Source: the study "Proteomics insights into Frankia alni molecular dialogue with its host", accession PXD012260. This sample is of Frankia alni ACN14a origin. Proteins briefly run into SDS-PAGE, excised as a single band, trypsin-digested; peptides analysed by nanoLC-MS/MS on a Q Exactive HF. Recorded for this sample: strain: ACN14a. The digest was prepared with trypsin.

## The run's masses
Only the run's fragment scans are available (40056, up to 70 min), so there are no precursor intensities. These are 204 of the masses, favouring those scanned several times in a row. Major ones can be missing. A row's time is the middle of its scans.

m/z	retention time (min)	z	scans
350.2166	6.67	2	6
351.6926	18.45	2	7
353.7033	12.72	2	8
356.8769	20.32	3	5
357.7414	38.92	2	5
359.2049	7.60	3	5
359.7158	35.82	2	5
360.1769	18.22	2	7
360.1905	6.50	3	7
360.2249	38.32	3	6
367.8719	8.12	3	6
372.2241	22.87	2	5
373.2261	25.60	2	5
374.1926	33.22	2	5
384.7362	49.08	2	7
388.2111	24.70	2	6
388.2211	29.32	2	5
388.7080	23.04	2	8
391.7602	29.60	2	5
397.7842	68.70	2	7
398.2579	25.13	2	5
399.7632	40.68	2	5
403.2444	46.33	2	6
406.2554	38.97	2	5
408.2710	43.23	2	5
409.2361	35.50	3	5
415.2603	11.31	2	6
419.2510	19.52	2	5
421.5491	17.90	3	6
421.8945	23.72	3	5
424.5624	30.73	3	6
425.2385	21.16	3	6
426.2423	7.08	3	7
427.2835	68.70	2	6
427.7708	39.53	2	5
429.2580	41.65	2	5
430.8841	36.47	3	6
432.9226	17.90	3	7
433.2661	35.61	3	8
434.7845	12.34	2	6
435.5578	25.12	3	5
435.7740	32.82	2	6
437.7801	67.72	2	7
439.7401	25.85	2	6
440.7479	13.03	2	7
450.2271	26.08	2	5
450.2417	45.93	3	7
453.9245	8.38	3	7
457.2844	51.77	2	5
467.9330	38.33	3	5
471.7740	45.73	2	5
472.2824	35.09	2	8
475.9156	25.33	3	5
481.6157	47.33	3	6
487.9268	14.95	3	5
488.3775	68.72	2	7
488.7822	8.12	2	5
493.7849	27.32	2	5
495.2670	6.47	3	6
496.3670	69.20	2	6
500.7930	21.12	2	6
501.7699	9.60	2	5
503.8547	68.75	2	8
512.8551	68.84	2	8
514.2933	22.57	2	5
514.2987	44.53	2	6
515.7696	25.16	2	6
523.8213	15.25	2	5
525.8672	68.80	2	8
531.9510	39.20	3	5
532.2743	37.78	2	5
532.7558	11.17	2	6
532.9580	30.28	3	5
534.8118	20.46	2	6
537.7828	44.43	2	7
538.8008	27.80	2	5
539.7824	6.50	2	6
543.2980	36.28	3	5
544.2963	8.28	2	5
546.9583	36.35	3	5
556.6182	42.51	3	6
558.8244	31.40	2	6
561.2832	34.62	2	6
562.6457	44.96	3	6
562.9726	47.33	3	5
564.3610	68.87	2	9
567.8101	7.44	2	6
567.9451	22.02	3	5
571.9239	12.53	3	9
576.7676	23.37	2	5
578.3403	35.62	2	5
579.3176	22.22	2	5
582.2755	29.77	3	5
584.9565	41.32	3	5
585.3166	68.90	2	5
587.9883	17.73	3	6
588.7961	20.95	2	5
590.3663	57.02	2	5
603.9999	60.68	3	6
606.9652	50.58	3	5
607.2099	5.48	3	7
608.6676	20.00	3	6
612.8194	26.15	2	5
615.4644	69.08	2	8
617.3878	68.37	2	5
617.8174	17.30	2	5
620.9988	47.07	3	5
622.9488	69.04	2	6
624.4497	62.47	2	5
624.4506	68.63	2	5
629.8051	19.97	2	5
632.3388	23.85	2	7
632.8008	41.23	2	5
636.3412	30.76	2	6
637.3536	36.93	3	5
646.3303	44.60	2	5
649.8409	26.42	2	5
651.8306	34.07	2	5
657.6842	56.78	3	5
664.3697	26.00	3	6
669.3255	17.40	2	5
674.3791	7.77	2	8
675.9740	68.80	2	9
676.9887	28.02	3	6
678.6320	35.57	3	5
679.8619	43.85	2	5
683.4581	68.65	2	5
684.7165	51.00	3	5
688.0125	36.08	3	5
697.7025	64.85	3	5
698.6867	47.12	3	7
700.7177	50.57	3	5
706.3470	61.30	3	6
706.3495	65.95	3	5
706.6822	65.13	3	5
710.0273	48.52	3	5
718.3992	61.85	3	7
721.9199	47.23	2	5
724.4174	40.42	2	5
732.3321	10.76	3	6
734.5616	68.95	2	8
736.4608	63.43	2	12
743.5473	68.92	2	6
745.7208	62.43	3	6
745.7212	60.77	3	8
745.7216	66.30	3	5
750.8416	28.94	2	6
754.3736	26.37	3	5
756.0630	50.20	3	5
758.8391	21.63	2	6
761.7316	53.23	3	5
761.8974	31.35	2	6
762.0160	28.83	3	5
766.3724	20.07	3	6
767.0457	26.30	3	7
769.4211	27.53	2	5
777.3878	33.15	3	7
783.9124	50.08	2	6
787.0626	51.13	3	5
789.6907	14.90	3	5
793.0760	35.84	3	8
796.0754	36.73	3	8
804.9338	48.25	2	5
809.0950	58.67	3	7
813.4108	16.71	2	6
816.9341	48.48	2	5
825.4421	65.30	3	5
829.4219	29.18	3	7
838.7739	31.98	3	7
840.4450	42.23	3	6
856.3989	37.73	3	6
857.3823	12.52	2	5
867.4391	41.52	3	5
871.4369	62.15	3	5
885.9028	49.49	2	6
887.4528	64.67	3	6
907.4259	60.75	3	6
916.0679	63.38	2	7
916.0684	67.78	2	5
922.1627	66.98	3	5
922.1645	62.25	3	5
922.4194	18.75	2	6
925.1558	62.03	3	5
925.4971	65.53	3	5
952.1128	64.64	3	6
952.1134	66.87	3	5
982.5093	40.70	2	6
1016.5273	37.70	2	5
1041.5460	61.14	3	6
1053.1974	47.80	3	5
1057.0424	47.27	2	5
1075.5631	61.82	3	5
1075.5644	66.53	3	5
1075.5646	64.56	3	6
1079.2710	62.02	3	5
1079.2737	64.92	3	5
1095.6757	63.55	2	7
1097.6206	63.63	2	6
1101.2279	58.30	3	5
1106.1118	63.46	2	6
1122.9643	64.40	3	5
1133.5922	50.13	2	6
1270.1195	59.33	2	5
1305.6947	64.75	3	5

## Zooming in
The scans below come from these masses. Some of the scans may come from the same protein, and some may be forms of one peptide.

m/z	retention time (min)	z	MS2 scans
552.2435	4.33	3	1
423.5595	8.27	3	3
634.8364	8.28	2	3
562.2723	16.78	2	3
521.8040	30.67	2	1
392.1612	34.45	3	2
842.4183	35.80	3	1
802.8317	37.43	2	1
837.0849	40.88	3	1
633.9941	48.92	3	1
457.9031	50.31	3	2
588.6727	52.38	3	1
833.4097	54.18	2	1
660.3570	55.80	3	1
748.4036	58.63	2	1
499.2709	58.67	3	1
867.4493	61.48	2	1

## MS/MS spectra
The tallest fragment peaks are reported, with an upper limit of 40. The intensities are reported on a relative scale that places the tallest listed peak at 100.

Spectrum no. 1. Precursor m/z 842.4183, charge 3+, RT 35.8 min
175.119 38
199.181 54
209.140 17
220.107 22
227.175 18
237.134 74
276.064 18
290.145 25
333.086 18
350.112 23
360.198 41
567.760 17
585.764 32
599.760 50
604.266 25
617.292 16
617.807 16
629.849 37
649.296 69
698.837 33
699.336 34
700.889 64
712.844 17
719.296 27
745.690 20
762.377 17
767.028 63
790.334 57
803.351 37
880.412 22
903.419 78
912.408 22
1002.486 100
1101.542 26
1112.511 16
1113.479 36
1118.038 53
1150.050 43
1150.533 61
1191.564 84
Ions assigned: 175.12 (y(1)) | 199.18 (a(2)) | 227.18 (b(2)) | 360.20 (y(3)) | 604.27 (y(5)) | 712.84 (b(12)^2+) | 719.30 (y(6)) | 762.38 (b(13)^2+) | 767.03 (y(20)^3+) | 790.33 (y(7)) | 903.42 (y(8)) | 1002.49 (y(9)) | 1101.54 (y(10)) | 1118.04 (y(20)-64^2+) | 1150.05 (y(20)^2+)
Peptide: LLPM[Oxidation]TDDRVETHVVIADEDGQR
Confidence in the match: 90%
Source protein: 2-phospho-L-lactate transferase (FRAAL1260, Q0RR99)

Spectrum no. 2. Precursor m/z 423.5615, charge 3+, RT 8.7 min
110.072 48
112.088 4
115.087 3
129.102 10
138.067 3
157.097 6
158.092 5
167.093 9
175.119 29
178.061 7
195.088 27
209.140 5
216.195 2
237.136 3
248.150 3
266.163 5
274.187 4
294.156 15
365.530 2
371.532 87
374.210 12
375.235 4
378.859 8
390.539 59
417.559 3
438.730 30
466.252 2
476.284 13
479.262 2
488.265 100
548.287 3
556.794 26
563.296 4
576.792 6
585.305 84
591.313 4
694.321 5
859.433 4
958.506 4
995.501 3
Ions assigned: 110.07 (immonium H) | 112.09 (immonium R-17) | 129.10 (a(2)) | 157.10 (b(2)) | 158.09 (y(1)-17) | 167.09 (GH-28 internal) | 175.12 (y(1)) | 195.09 (GH internal) | 209.14 (HV-28 internal) | 237.14 (HV internal) | 266.16 (a(3)) | 274.19 (y(2)) | 294.16 (b(3)) | 371.53 (y(9)^3+) | 374.21 (y(6)^2+) | 375.24 (y(3)) | 390.54 (y(10)^3+) | 417.56 (precursor-18^3+) | 438.73 (y(7)^2+) | 476.28 (y(4)) | 479.26 (y(8)-18^2+) | 488.27 (y(8)^2+) | 556.79 (y(9)^2+) | 576.79 (y(10)-17^2+) | 585.31 (y(10)^2+) | 591.31 (y(5)) | 859.43 (y(7)-17)
Peptide: VGHVERDTTVR
Confidence in the match: 99%
Source protein: ATP/GTP-binding protein (FRAAL6225, Q0RCH6)

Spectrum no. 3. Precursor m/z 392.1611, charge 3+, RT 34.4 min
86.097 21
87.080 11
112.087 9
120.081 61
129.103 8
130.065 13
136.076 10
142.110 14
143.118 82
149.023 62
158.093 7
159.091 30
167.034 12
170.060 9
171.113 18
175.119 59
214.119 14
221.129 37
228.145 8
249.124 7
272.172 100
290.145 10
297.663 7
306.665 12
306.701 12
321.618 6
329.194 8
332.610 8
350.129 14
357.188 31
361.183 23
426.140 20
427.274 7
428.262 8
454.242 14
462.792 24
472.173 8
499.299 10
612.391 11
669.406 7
Ions assigned: none
Peptide: no peptide assigned

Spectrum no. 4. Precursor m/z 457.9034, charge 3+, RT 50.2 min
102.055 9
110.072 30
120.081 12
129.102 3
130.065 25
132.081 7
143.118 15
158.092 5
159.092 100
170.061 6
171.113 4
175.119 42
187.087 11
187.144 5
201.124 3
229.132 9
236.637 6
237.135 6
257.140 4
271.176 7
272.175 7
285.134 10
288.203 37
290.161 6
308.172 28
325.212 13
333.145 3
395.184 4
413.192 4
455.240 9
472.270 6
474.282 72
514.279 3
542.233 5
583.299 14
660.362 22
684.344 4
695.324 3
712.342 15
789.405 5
Ions assigned: 102.06 (immonium E) | 110.07 (immonium H) | 120.08 (immonium F) | 143.12 (a(2)) | 158.09 (y(1)-17) | 159.09 (immonium W) | 171.11 (b(2)) | 175.12 (y(1)) | 229.13 (y(3)-17^2+) | 237.14 (VH internal) | 257.14 (HF-28 internal) | 271.18 (y(2)-17) | 285.13 (HF internal) | 288.20 (y(2)) | 290.16 (b(3)-18) | 308.17 (b(3)) | 413.19 (HFQ internal) | 455.24 (b(4)) | 474.28 (y(3)) | 542.23 (HFQE internal) | 583.30 (b(5)) | 660.36 (y(4)) | 684.34 (a(6)) | 712.34 (b(6)) | 789.41 (y(5))
Peptide: AVHFQEWWLR
Confidence in the match: 99%
Source protein: 2-phospho-L-lactate transferase (FRAAL1260, Q0RR99)

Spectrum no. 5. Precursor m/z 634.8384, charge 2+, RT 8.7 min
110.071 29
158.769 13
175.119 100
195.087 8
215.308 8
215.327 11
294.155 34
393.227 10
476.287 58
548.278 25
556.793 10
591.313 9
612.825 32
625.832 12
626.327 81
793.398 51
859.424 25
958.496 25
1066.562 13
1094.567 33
The same neutral mass as scan 2, in a different charge state and at about the same time. Shared peaks include that scan's b(3), y(1), y(4), y(5) and y(9)^2+.
Ions assigned: 110.07 (immonium H) | 175.12 (y(1)) | 195.09 (GH internal) | 294.16 (b(3)) | 393.23 (b(4)) | 476.29 (y(4)) | 548.28 (y(9)-17^2+) | 556.79 (y(9)^2+) | 591.31 (y(5)) | 625.83 (precursor-18^2+) | 626.33 (precursor-17^2+) | 793.40 (b(7)) | 859.42 (y(7)-17) | 958.50 (y(8)-17) | 1066.56 (a(10)) | 1094.57 (b(10))
Peptide: VGHVERDTTVR
Confidence in the match: 99%
Source protein: ATP/GTP-binding protein (FRAAL6225, Q0RCH6)

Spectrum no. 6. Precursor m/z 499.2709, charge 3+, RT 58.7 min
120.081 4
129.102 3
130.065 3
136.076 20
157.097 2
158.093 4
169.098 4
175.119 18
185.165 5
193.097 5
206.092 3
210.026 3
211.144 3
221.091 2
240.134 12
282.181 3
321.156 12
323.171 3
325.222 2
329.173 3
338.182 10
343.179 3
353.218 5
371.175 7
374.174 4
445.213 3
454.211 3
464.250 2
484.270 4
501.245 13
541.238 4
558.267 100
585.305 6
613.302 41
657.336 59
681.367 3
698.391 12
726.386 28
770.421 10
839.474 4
Ions assigned: 129.10 (VG-28 internal) | 136.08 (immonium Y) | 157.10 (VG internal) | 158.09 (y(1)-17) | 169.10 (PA internal) | 175.12 (y(1)) | 193.10 (GY-28 internal) | 211.14 (b(2)) | 221.09 (GY internal) | 240.13 (PAA internal) | 282.18 (b(3)) | 321.16 (y(2)-17) | 325.22 (a(4)) | 329.17 (y(5)^2+) | 338.18 (y(2)) | 353.22 (b(4)) | 371.18 (PAAM internal) | 374.17 (MEL internal) | 445.21 (AMEL internal) | 501.25 (y(3)) | 541.24 (y(4)-17) | 558.27 (y(4)) | 585.31 (a(6)) | 613.30 (b(6)) | 657.34 (y(5)) | 698.39 (a(7)) | 726.39 (b(7)) | 770.42 (y(6)) | 839.47 (b(8))
Peptide: LPAAMELLVGYYR
Confidence in the match: 99%
Source protein: ATP/GTP-binding protein (FRAAL6225, Q0RCH6)

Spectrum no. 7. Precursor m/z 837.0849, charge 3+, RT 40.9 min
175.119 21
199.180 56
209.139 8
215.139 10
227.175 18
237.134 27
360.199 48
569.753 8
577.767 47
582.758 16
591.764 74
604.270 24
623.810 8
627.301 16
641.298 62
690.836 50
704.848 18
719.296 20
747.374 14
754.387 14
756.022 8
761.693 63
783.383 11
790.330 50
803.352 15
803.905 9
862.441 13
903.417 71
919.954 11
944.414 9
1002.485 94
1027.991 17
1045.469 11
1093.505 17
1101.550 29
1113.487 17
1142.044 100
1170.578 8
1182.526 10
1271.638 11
Against scan 1, this peptide measures about 16.00 Da lighter. The peaks in common include scan 1's y(1), y(3), y(5), y(6), y(7), y(8), y(9) and y(10). Moved by the same mass, divided by the ion's charge: scan 1's b(12)^2+ to 704.85, b(13)^2+ to 754.39, y(20)^2+ to 1142.04, y(20)^3+ to 761.69.
Ions assigned: 175.12 (y(1)) | 199.18 (a(2)) | 209.14 (HV-28 internal) | 227.18 (b(2)) | 237.13 (HV internal) | 360.20 (y(3)) | 604.27 (y(5)) | 704.85 (b(12)^2+) | 719.30 (y(6)) | 754.39 (b(13)^2+) | 761.69 (y(20)^3+) | 790.33 (y(7)) | 862.44 (y(15)^2+) | 903.42 (y(8)) | 919.95 (y(16)^2+) | 1002.49 (y(9)) | 1027.99 (y(18)^2+) | 1093.51 (y(19)^2+) | 1101.55 (y(10)) | 1142.04 (y(20)^2+) | 1170.58 (b(10)) | 1271.64 (b(11))
Peptide: LLPMTDDRVETHVVIADEDGQR
Confidence in the match: 99%
Source protein: 2-phospho-L-lactate transferase (FRAAL1260, Q0RR99)

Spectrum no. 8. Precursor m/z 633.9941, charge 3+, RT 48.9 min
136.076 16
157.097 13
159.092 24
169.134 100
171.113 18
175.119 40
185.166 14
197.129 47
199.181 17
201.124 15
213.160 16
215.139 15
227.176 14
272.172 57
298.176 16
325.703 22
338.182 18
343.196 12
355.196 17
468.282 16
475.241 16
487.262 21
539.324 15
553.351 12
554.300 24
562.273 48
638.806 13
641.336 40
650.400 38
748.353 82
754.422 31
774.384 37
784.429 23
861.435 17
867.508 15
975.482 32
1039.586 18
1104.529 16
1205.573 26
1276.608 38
Ions assigned: 136.08 (immonium Y) | 157.10 (b(2)) | 159.09 (immonium W) | 169.13 (VP-28 internal) | 171.11 (GI internal) | 175.12 (y(1)) | 197.13 (VP internal) | 201.12 (VT internal) | 298.18 (PVT internal) | 338.18 (y(2)) | 343.20 (TGIA internal) | 355.20 (PVTG internal) | 468.28 (PVTGI internal) | 475.24 (y(3)) | 562.27 (y(4)) | 638.81 (y(10)^2+) | 748.35 (y(5)) | 774.38 (y(13)^2+) | 861.44 (y(6)) | 975.48 (y(7)) | 1104.53 (y(8)) | 1205.57 (y(9)) | 1276.61 (y(10))
Peptide: GVPVTGIATENIWSHYR
Confidence in the match: 99%
Source protein: Leucine-binding protein domain-containing protein (FRAAL3063, Q0RL98)

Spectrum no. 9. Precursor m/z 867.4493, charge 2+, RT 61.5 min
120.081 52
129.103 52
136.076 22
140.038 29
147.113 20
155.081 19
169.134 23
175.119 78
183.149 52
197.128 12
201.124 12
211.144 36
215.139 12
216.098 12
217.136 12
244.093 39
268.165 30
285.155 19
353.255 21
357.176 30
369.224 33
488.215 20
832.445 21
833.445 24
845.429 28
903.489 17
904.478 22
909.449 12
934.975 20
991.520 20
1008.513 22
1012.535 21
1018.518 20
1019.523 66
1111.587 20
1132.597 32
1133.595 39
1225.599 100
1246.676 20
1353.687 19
Ions assigned: none
Peptide: not identified

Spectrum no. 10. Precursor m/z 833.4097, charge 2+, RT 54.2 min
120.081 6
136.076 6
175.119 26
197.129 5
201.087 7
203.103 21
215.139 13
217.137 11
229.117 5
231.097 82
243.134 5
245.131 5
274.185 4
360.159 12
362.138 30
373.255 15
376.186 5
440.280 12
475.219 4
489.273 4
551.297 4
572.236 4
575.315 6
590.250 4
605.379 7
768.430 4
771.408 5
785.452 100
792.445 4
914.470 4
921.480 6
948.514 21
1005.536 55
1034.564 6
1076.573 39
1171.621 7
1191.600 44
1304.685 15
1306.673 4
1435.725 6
Ions assigned: 136.08 (immonium Y) | 175.12 (y(1)) | 203.10 (a(2)) | 217.14 (ML-28 internal) | 229.12 (LD internal) | 231.10 (b(2)) | 245.13 (ML internal) | 274.19 (y(2)) | 360.16 (MLD internal) | 362.14 (b(3)) | 373.26 (y(3)) | 475.22 (b(4)) | 572.24 (b(5)-18) | 575.32 (y(5)) | 590.25 (b(5)) | 768.43 (y(7)-17) | 785.45 (y(7)) | 948.51 (y(8)) | 1005.54 (y(9)) | 1076.57 (y(10)) | 1191.60 (y(11)) | 1304.69 (y(12)) | 1435.73 (y(13))
Peptide: TEMLDAGYPLSDVVR
Confidence in the match: 99%
Source protein: 2-phospho-L-lactate transferase (FRAAL1260, Q0RR99)

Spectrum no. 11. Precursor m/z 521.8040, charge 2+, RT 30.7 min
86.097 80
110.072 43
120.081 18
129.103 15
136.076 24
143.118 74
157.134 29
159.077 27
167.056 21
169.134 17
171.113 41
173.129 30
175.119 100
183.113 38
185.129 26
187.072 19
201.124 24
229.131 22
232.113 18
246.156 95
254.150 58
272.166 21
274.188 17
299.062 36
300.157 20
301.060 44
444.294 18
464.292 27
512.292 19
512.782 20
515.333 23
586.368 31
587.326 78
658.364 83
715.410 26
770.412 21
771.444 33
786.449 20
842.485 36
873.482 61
Ions assigned: 86.10 (immonium L/I) | 143.12 (GI-28 internal) | 157.13 (AL-28 internal) | 171.11 (GI internal) | 173.13 (a(2)) | 175.12 (y(1)) | 183.11 (b(2)-18) | 185.13 (AL internal) | 201.12 (b(2)) | 229.13 (y(2)-17) | 246.16 (y(2)) | 254.15 (b(3)-18) | 587.33 (y(7)) | 658.36 (y(8)) | 771.44 (y(9)) | 842.49 (y(10))
Peptide: VTALAGGIGGAR
Confidence in the match: 99%
Source protein: 2-phospho-L-lactate transferase (FRAAL1260, Q0RR99)

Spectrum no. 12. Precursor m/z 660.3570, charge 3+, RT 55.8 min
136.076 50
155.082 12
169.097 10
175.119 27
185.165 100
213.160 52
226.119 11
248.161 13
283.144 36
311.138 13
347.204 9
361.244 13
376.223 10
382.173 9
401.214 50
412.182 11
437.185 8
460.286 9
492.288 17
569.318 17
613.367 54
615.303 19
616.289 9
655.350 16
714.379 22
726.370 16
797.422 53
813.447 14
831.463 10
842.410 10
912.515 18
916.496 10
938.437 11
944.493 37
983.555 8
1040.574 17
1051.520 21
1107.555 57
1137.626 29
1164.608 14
Ions assigned: 136.08 (immonium Y) | 175.12 (y(1)) | 283.14 (a(2)) | 311.14 (b(2)) | 382.17 (b(3)) | 401.21 (y(3)) | 714.38 (y(6)) | 813.45 (y(7)) | 938.44 (b(8)) | 1051.52 (b(9)) | 1164.61 (b(10))
Peptide: FYAGRDDLLLVVVDPER via the M+2 peak
Confidence in the match: 99%
Source protein: DUF952 domain-containing protein (FRAAL6138, Q0RCR3)

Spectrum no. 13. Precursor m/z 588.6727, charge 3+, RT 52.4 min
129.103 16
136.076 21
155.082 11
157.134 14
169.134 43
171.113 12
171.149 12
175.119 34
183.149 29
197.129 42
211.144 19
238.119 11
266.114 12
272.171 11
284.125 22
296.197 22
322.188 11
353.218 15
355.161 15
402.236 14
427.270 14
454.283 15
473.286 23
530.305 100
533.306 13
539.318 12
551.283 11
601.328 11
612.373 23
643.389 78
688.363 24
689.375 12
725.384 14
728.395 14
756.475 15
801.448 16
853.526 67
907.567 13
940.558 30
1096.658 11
Ions assigned: 169.13 (PV-28 internal) | 171.11 (IG internal) | 175.12 (y(1)) | 183.15 (PI-28 internal) | 197.13 (PV internal) | 211.14 (PI internal) | 284.13 (b(3)-18) | 296.20 (PVV internal) | 353.22 (PVVG internal) | 355.16 (b(4)-18) | 427.27 (y(9)^2+) | 473.29 (y(5)) | 530.31 (y(6)) | 539.32 (PVVGVS internal) | 551.28 (b(6)-18) | 643.39 (y(7)) | 725.38 (b(8)) | 756.48 (y(8)) | 853.53 (y(9)) | 940.56 (y(10)) | 1096.66 (y(12))
Peptide: ETAAPVVGVSPIIGGAAVR
Confidence in the match: 99%
Source protein: 2-phospho-L-lactate transferase (FRAAL1260, Q0RR99)

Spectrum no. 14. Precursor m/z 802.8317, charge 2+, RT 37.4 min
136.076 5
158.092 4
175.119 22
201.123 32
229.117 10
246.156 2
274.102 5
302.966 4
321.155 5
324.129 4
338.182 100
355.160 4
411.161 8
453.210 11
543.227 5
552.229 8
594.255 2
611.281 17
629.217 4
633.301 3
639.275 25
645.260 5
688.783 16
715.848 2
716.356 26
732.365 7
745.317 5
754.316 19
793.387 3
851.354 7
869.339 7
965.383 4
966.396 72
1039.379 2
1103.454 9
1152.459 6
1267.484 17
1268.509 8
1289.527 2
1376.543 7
Ions assigned: 136.08 (immonium Y) | 158.09 (y(1)-17) | 175.12 (y(1)) | 201.12 (a(2)) | 229.12 (b(2)) | 274.10 (SGE internal) | 321.16 (y(2)-17) | 324.13 (GEH internal) | 338.18 (y(2)) | 355.16 (b(4)-18) | 411.16 (SGEH internal) | 453.21 (y(3)) | 543.23 (y(8)-18^2+) | 552.23 (y(8)^2+) | 611.28 (a(6)) | 629.22 (PDWDD internal) | 639.28 (b(6)) | 645.26 (y(10)^2+) | 688.78 (y(11)^2+) | 745.32 (y(12)^2+) | 754.32 (y(5)) | 851.35 (b(8)) | 869.34 (y(6)) | 966.40 (y(7)) | 1103.45 (y(8)) | 1152.46 (b(10)) | 1267.48 (b(11)) | 1289.53 (y(10)) | 1376.54 (y(11))
Peptide: DISGEHPDWDDYR
Confidence in the match: 99%
Source protein: ATP/GTP-binding protein (FRAAL6225, Q0RCH6)

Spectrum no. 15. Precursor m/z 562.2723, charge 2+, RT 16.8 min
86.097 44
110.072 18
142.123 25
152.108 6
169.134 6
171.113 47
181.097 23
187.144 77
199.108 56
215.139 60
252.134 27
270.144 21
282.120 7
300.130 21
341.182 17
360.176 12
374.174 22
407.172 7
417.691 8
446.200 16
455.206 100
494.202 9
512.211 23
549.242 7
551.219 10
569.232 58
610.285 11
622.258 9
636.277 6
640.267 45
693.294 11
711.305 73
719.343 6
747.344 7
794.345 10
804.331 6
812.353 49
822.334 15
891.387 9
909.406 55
Ions assigned: 86.10 (immonium L/I) | 110.07 (immonium H) | 171.11 (TP-28 internal) | 181.10 (TP-18 internal) | 187.14 (a(2)) | 199.11 (TP internal) | 215.14 (b(2)) | 252.13 (PTA-18 internal) | 270.14 (PTA internal) | 282.12 (y(3)-18) | 300.13 (y(3)) | 341.18 (PTAA internal) | 446.20 (y(10)-18^2+) | 455.21 (y(10)^2+) | 494.20 (y(5)-18) | 512.21 (y(5)) | 551.22 (y(6)-18) | 569.23 (y(6)) | 622.26 (y(7)-18) | 640.27 (y(7)) | 693.29 (y(8)-18) | 711.31 (y(8)) | 794.35 (y(9)-18) | 812.35 (y(9)) | 891.39 (y(10)-18) | 909.41 (y(10))
Peptide: ITPTAAGPDHSG
Confidence in the match: 99%
Source protein: ATP/GTP-binding protein (FRAAL6225, Q0RCH6)

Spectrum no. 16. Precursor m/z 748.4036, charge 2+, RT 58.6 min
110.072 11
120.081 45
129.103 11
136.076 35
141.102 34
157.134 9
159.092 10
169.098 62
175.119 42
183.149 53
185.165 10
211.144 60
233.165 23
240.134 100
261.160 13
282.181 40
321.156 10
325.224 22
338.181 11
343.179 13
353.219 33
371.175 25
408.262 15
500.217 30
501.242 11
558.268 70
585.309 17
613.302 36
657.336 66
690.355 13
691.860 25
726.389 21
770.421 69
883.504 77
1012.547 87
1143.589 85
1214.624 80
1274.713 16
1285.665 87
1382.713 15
Same neutral mass as scan 6, at another charge and at about the same time. Recurring here: that scan's b(6), b(7), y(1), y(2), y(3), y(4), y(5) and y(6).
Ions assigned: 136.08 (immonium Y) | 141.10 (PA-28 internal) | 169.10 (PA internal) | 175.12 (y(1)) | 183.15 (a(2)) | 211.14 (b(2)) | 240.13 (PAA internal) | 282.18 (b(3)) | 321.16 (y(2)-17) | 325.22 (a(4)) | 338.18 (y(2)) | 353.22 (b(4)) | 371.18 (PAAM internal) | 500.22 (PAAME internal) | 501.24 (y(3)) | 558.27 (y(4)) | 585.31 (a(6)) | 613.30 (b(6)) | 657.34 (y(5)) | 691.86 (y(12)^2+) | 726.39 (b(7)) | 770.42 (y(6)) | 883.50 (y(7)) | 1012.55 (y(8)) | 1143.59 (y(9)) | 1214.62 (y(10)) | 1285.67 (y(11)) | 1382.71 (y(12))
Peptide: LPAAMELLVGYYR
Confidence in the match: 99%
Source protein: ATP/GTP-binding protein (FRAAL6225, Q0RCH6)

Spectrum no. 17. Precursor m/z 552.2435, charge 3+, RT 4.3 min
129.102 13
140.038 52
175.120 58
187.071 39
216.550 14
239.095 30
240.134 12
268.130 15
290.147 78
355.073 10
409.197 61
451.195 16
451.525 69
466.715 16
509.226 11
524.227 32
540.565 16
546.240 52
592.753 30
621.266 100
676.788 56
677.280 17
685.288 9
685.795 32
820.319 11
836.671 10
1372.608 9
Ions assigned: 175.12 (y(1)) | 187.07 (b(2)) | 268.13 (b(3)-18) | 290.15 (y(2)) | 409.20 (y(7)^2+) | 466.72 (y(8)^2+) | 509.23 (y(14)^3+) | 524.23 (y(9)^2+) | 546.24 (precursor-18^3+) | 592.75 (y(10)^2+) | 621.27 (y(11)^2+) | 676.79 (y(12)-17^2+) | 685.29 (y(12)^2+) | 820.32 (b(8)-18)
Peptide: EGVQGHDDGQARDDR
Confidence in the match: 99%
Source protein: DUF952 domain-containing protein (FRAAL6138, Q0RCR3)

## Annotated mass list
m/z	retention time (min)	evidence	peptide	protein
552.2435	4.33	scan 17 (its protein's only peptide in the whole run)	EGVQGHDDGQARDDR	DUF952 domain-containing protein (Q0RCR3) (rests on one peptide)
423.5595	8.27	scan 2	VGHVERDTTVR	ATP/GTP-binding protein (Q0RCH6)
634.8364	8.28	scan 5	VGHVERDTTVR	ATP/GTP-binding protein (Q0RCH6)
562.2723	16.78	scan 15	ITPTAAGPDHSG	ATP/GTP-binding protein (Q0RCH6)
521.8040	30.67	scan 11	VTALAGGIGGAR	2-phospho-L-lactate transferase (Q0RR99)
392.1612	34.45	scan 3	unknown	-
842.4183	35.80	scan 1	LLPM[Oxidation]TDDRVETHVVIADEDGQR	2-phospho-L-lactate transferase (Q0RR99)
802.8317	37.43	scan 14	DISGEHPDWDDYR	ATP/GTP-binding protein (Q0RCH6)
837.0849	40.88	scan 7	LLPMTDDRVETHVVIADEDGQR	2-phospho-L-lactate transferase (Q0RR99)
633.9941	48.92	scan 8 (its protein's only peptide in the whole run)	GVPVTGIATENIWSHYR	Leucine-binding protein domain-containing protein (Q0RL98) (rests on one peptide)
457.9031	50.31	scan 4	AVHFQEWWLR	2-phospho-L-lactate transferase (Q0RR99)
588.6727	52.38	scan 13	ETAAPVVGVSPIIGGAAVR	2-phospho-L-lactate transferase (Q0RR99)
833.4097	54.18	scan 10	TEMLDAGYPLSDVVR	2-phospho-L-lactate transferase (Q0RR99)
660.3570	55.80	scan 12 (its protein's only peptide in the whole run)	FYAGRDDLLLVVVDPER via the M+2 peak	DUF952 domain-containing protein (Q0RCR3) (rests on one peptide)
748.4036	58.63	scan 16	LPAAMELLVGYYR	ATP/GTP-binding protein (Q0RCH6)
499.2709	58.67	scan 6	LPAAMELLVGYYR	ATP/GTP-binding protein (Q0RCH6)
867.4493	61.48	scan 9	unknown	-

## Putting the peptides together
- Scans 1, 4, 7, 10, 11 and 13: 5 peptides of 2-phospho-L-lactate transferase (FRAAL1260, Q0RR99). These scans cover residues 9-20, 109-123, 135-166 and 226-244 of its 362 residues.
- Scans 2, 5, 6, 14, 15 and 16: 4 peptides of ATP/GTP-binding protein (FRAAL6225, Q0RCH6). These scans cover residues 53-63, 87-112 and 125-136 of its 136 residues.
- Scans 12 and 17: 2 peptides of DUF952 domain-containing protein (FRAAL6138, Q0RCR3). These scans cover residues 5-19 and 63-79 of its 146 residues.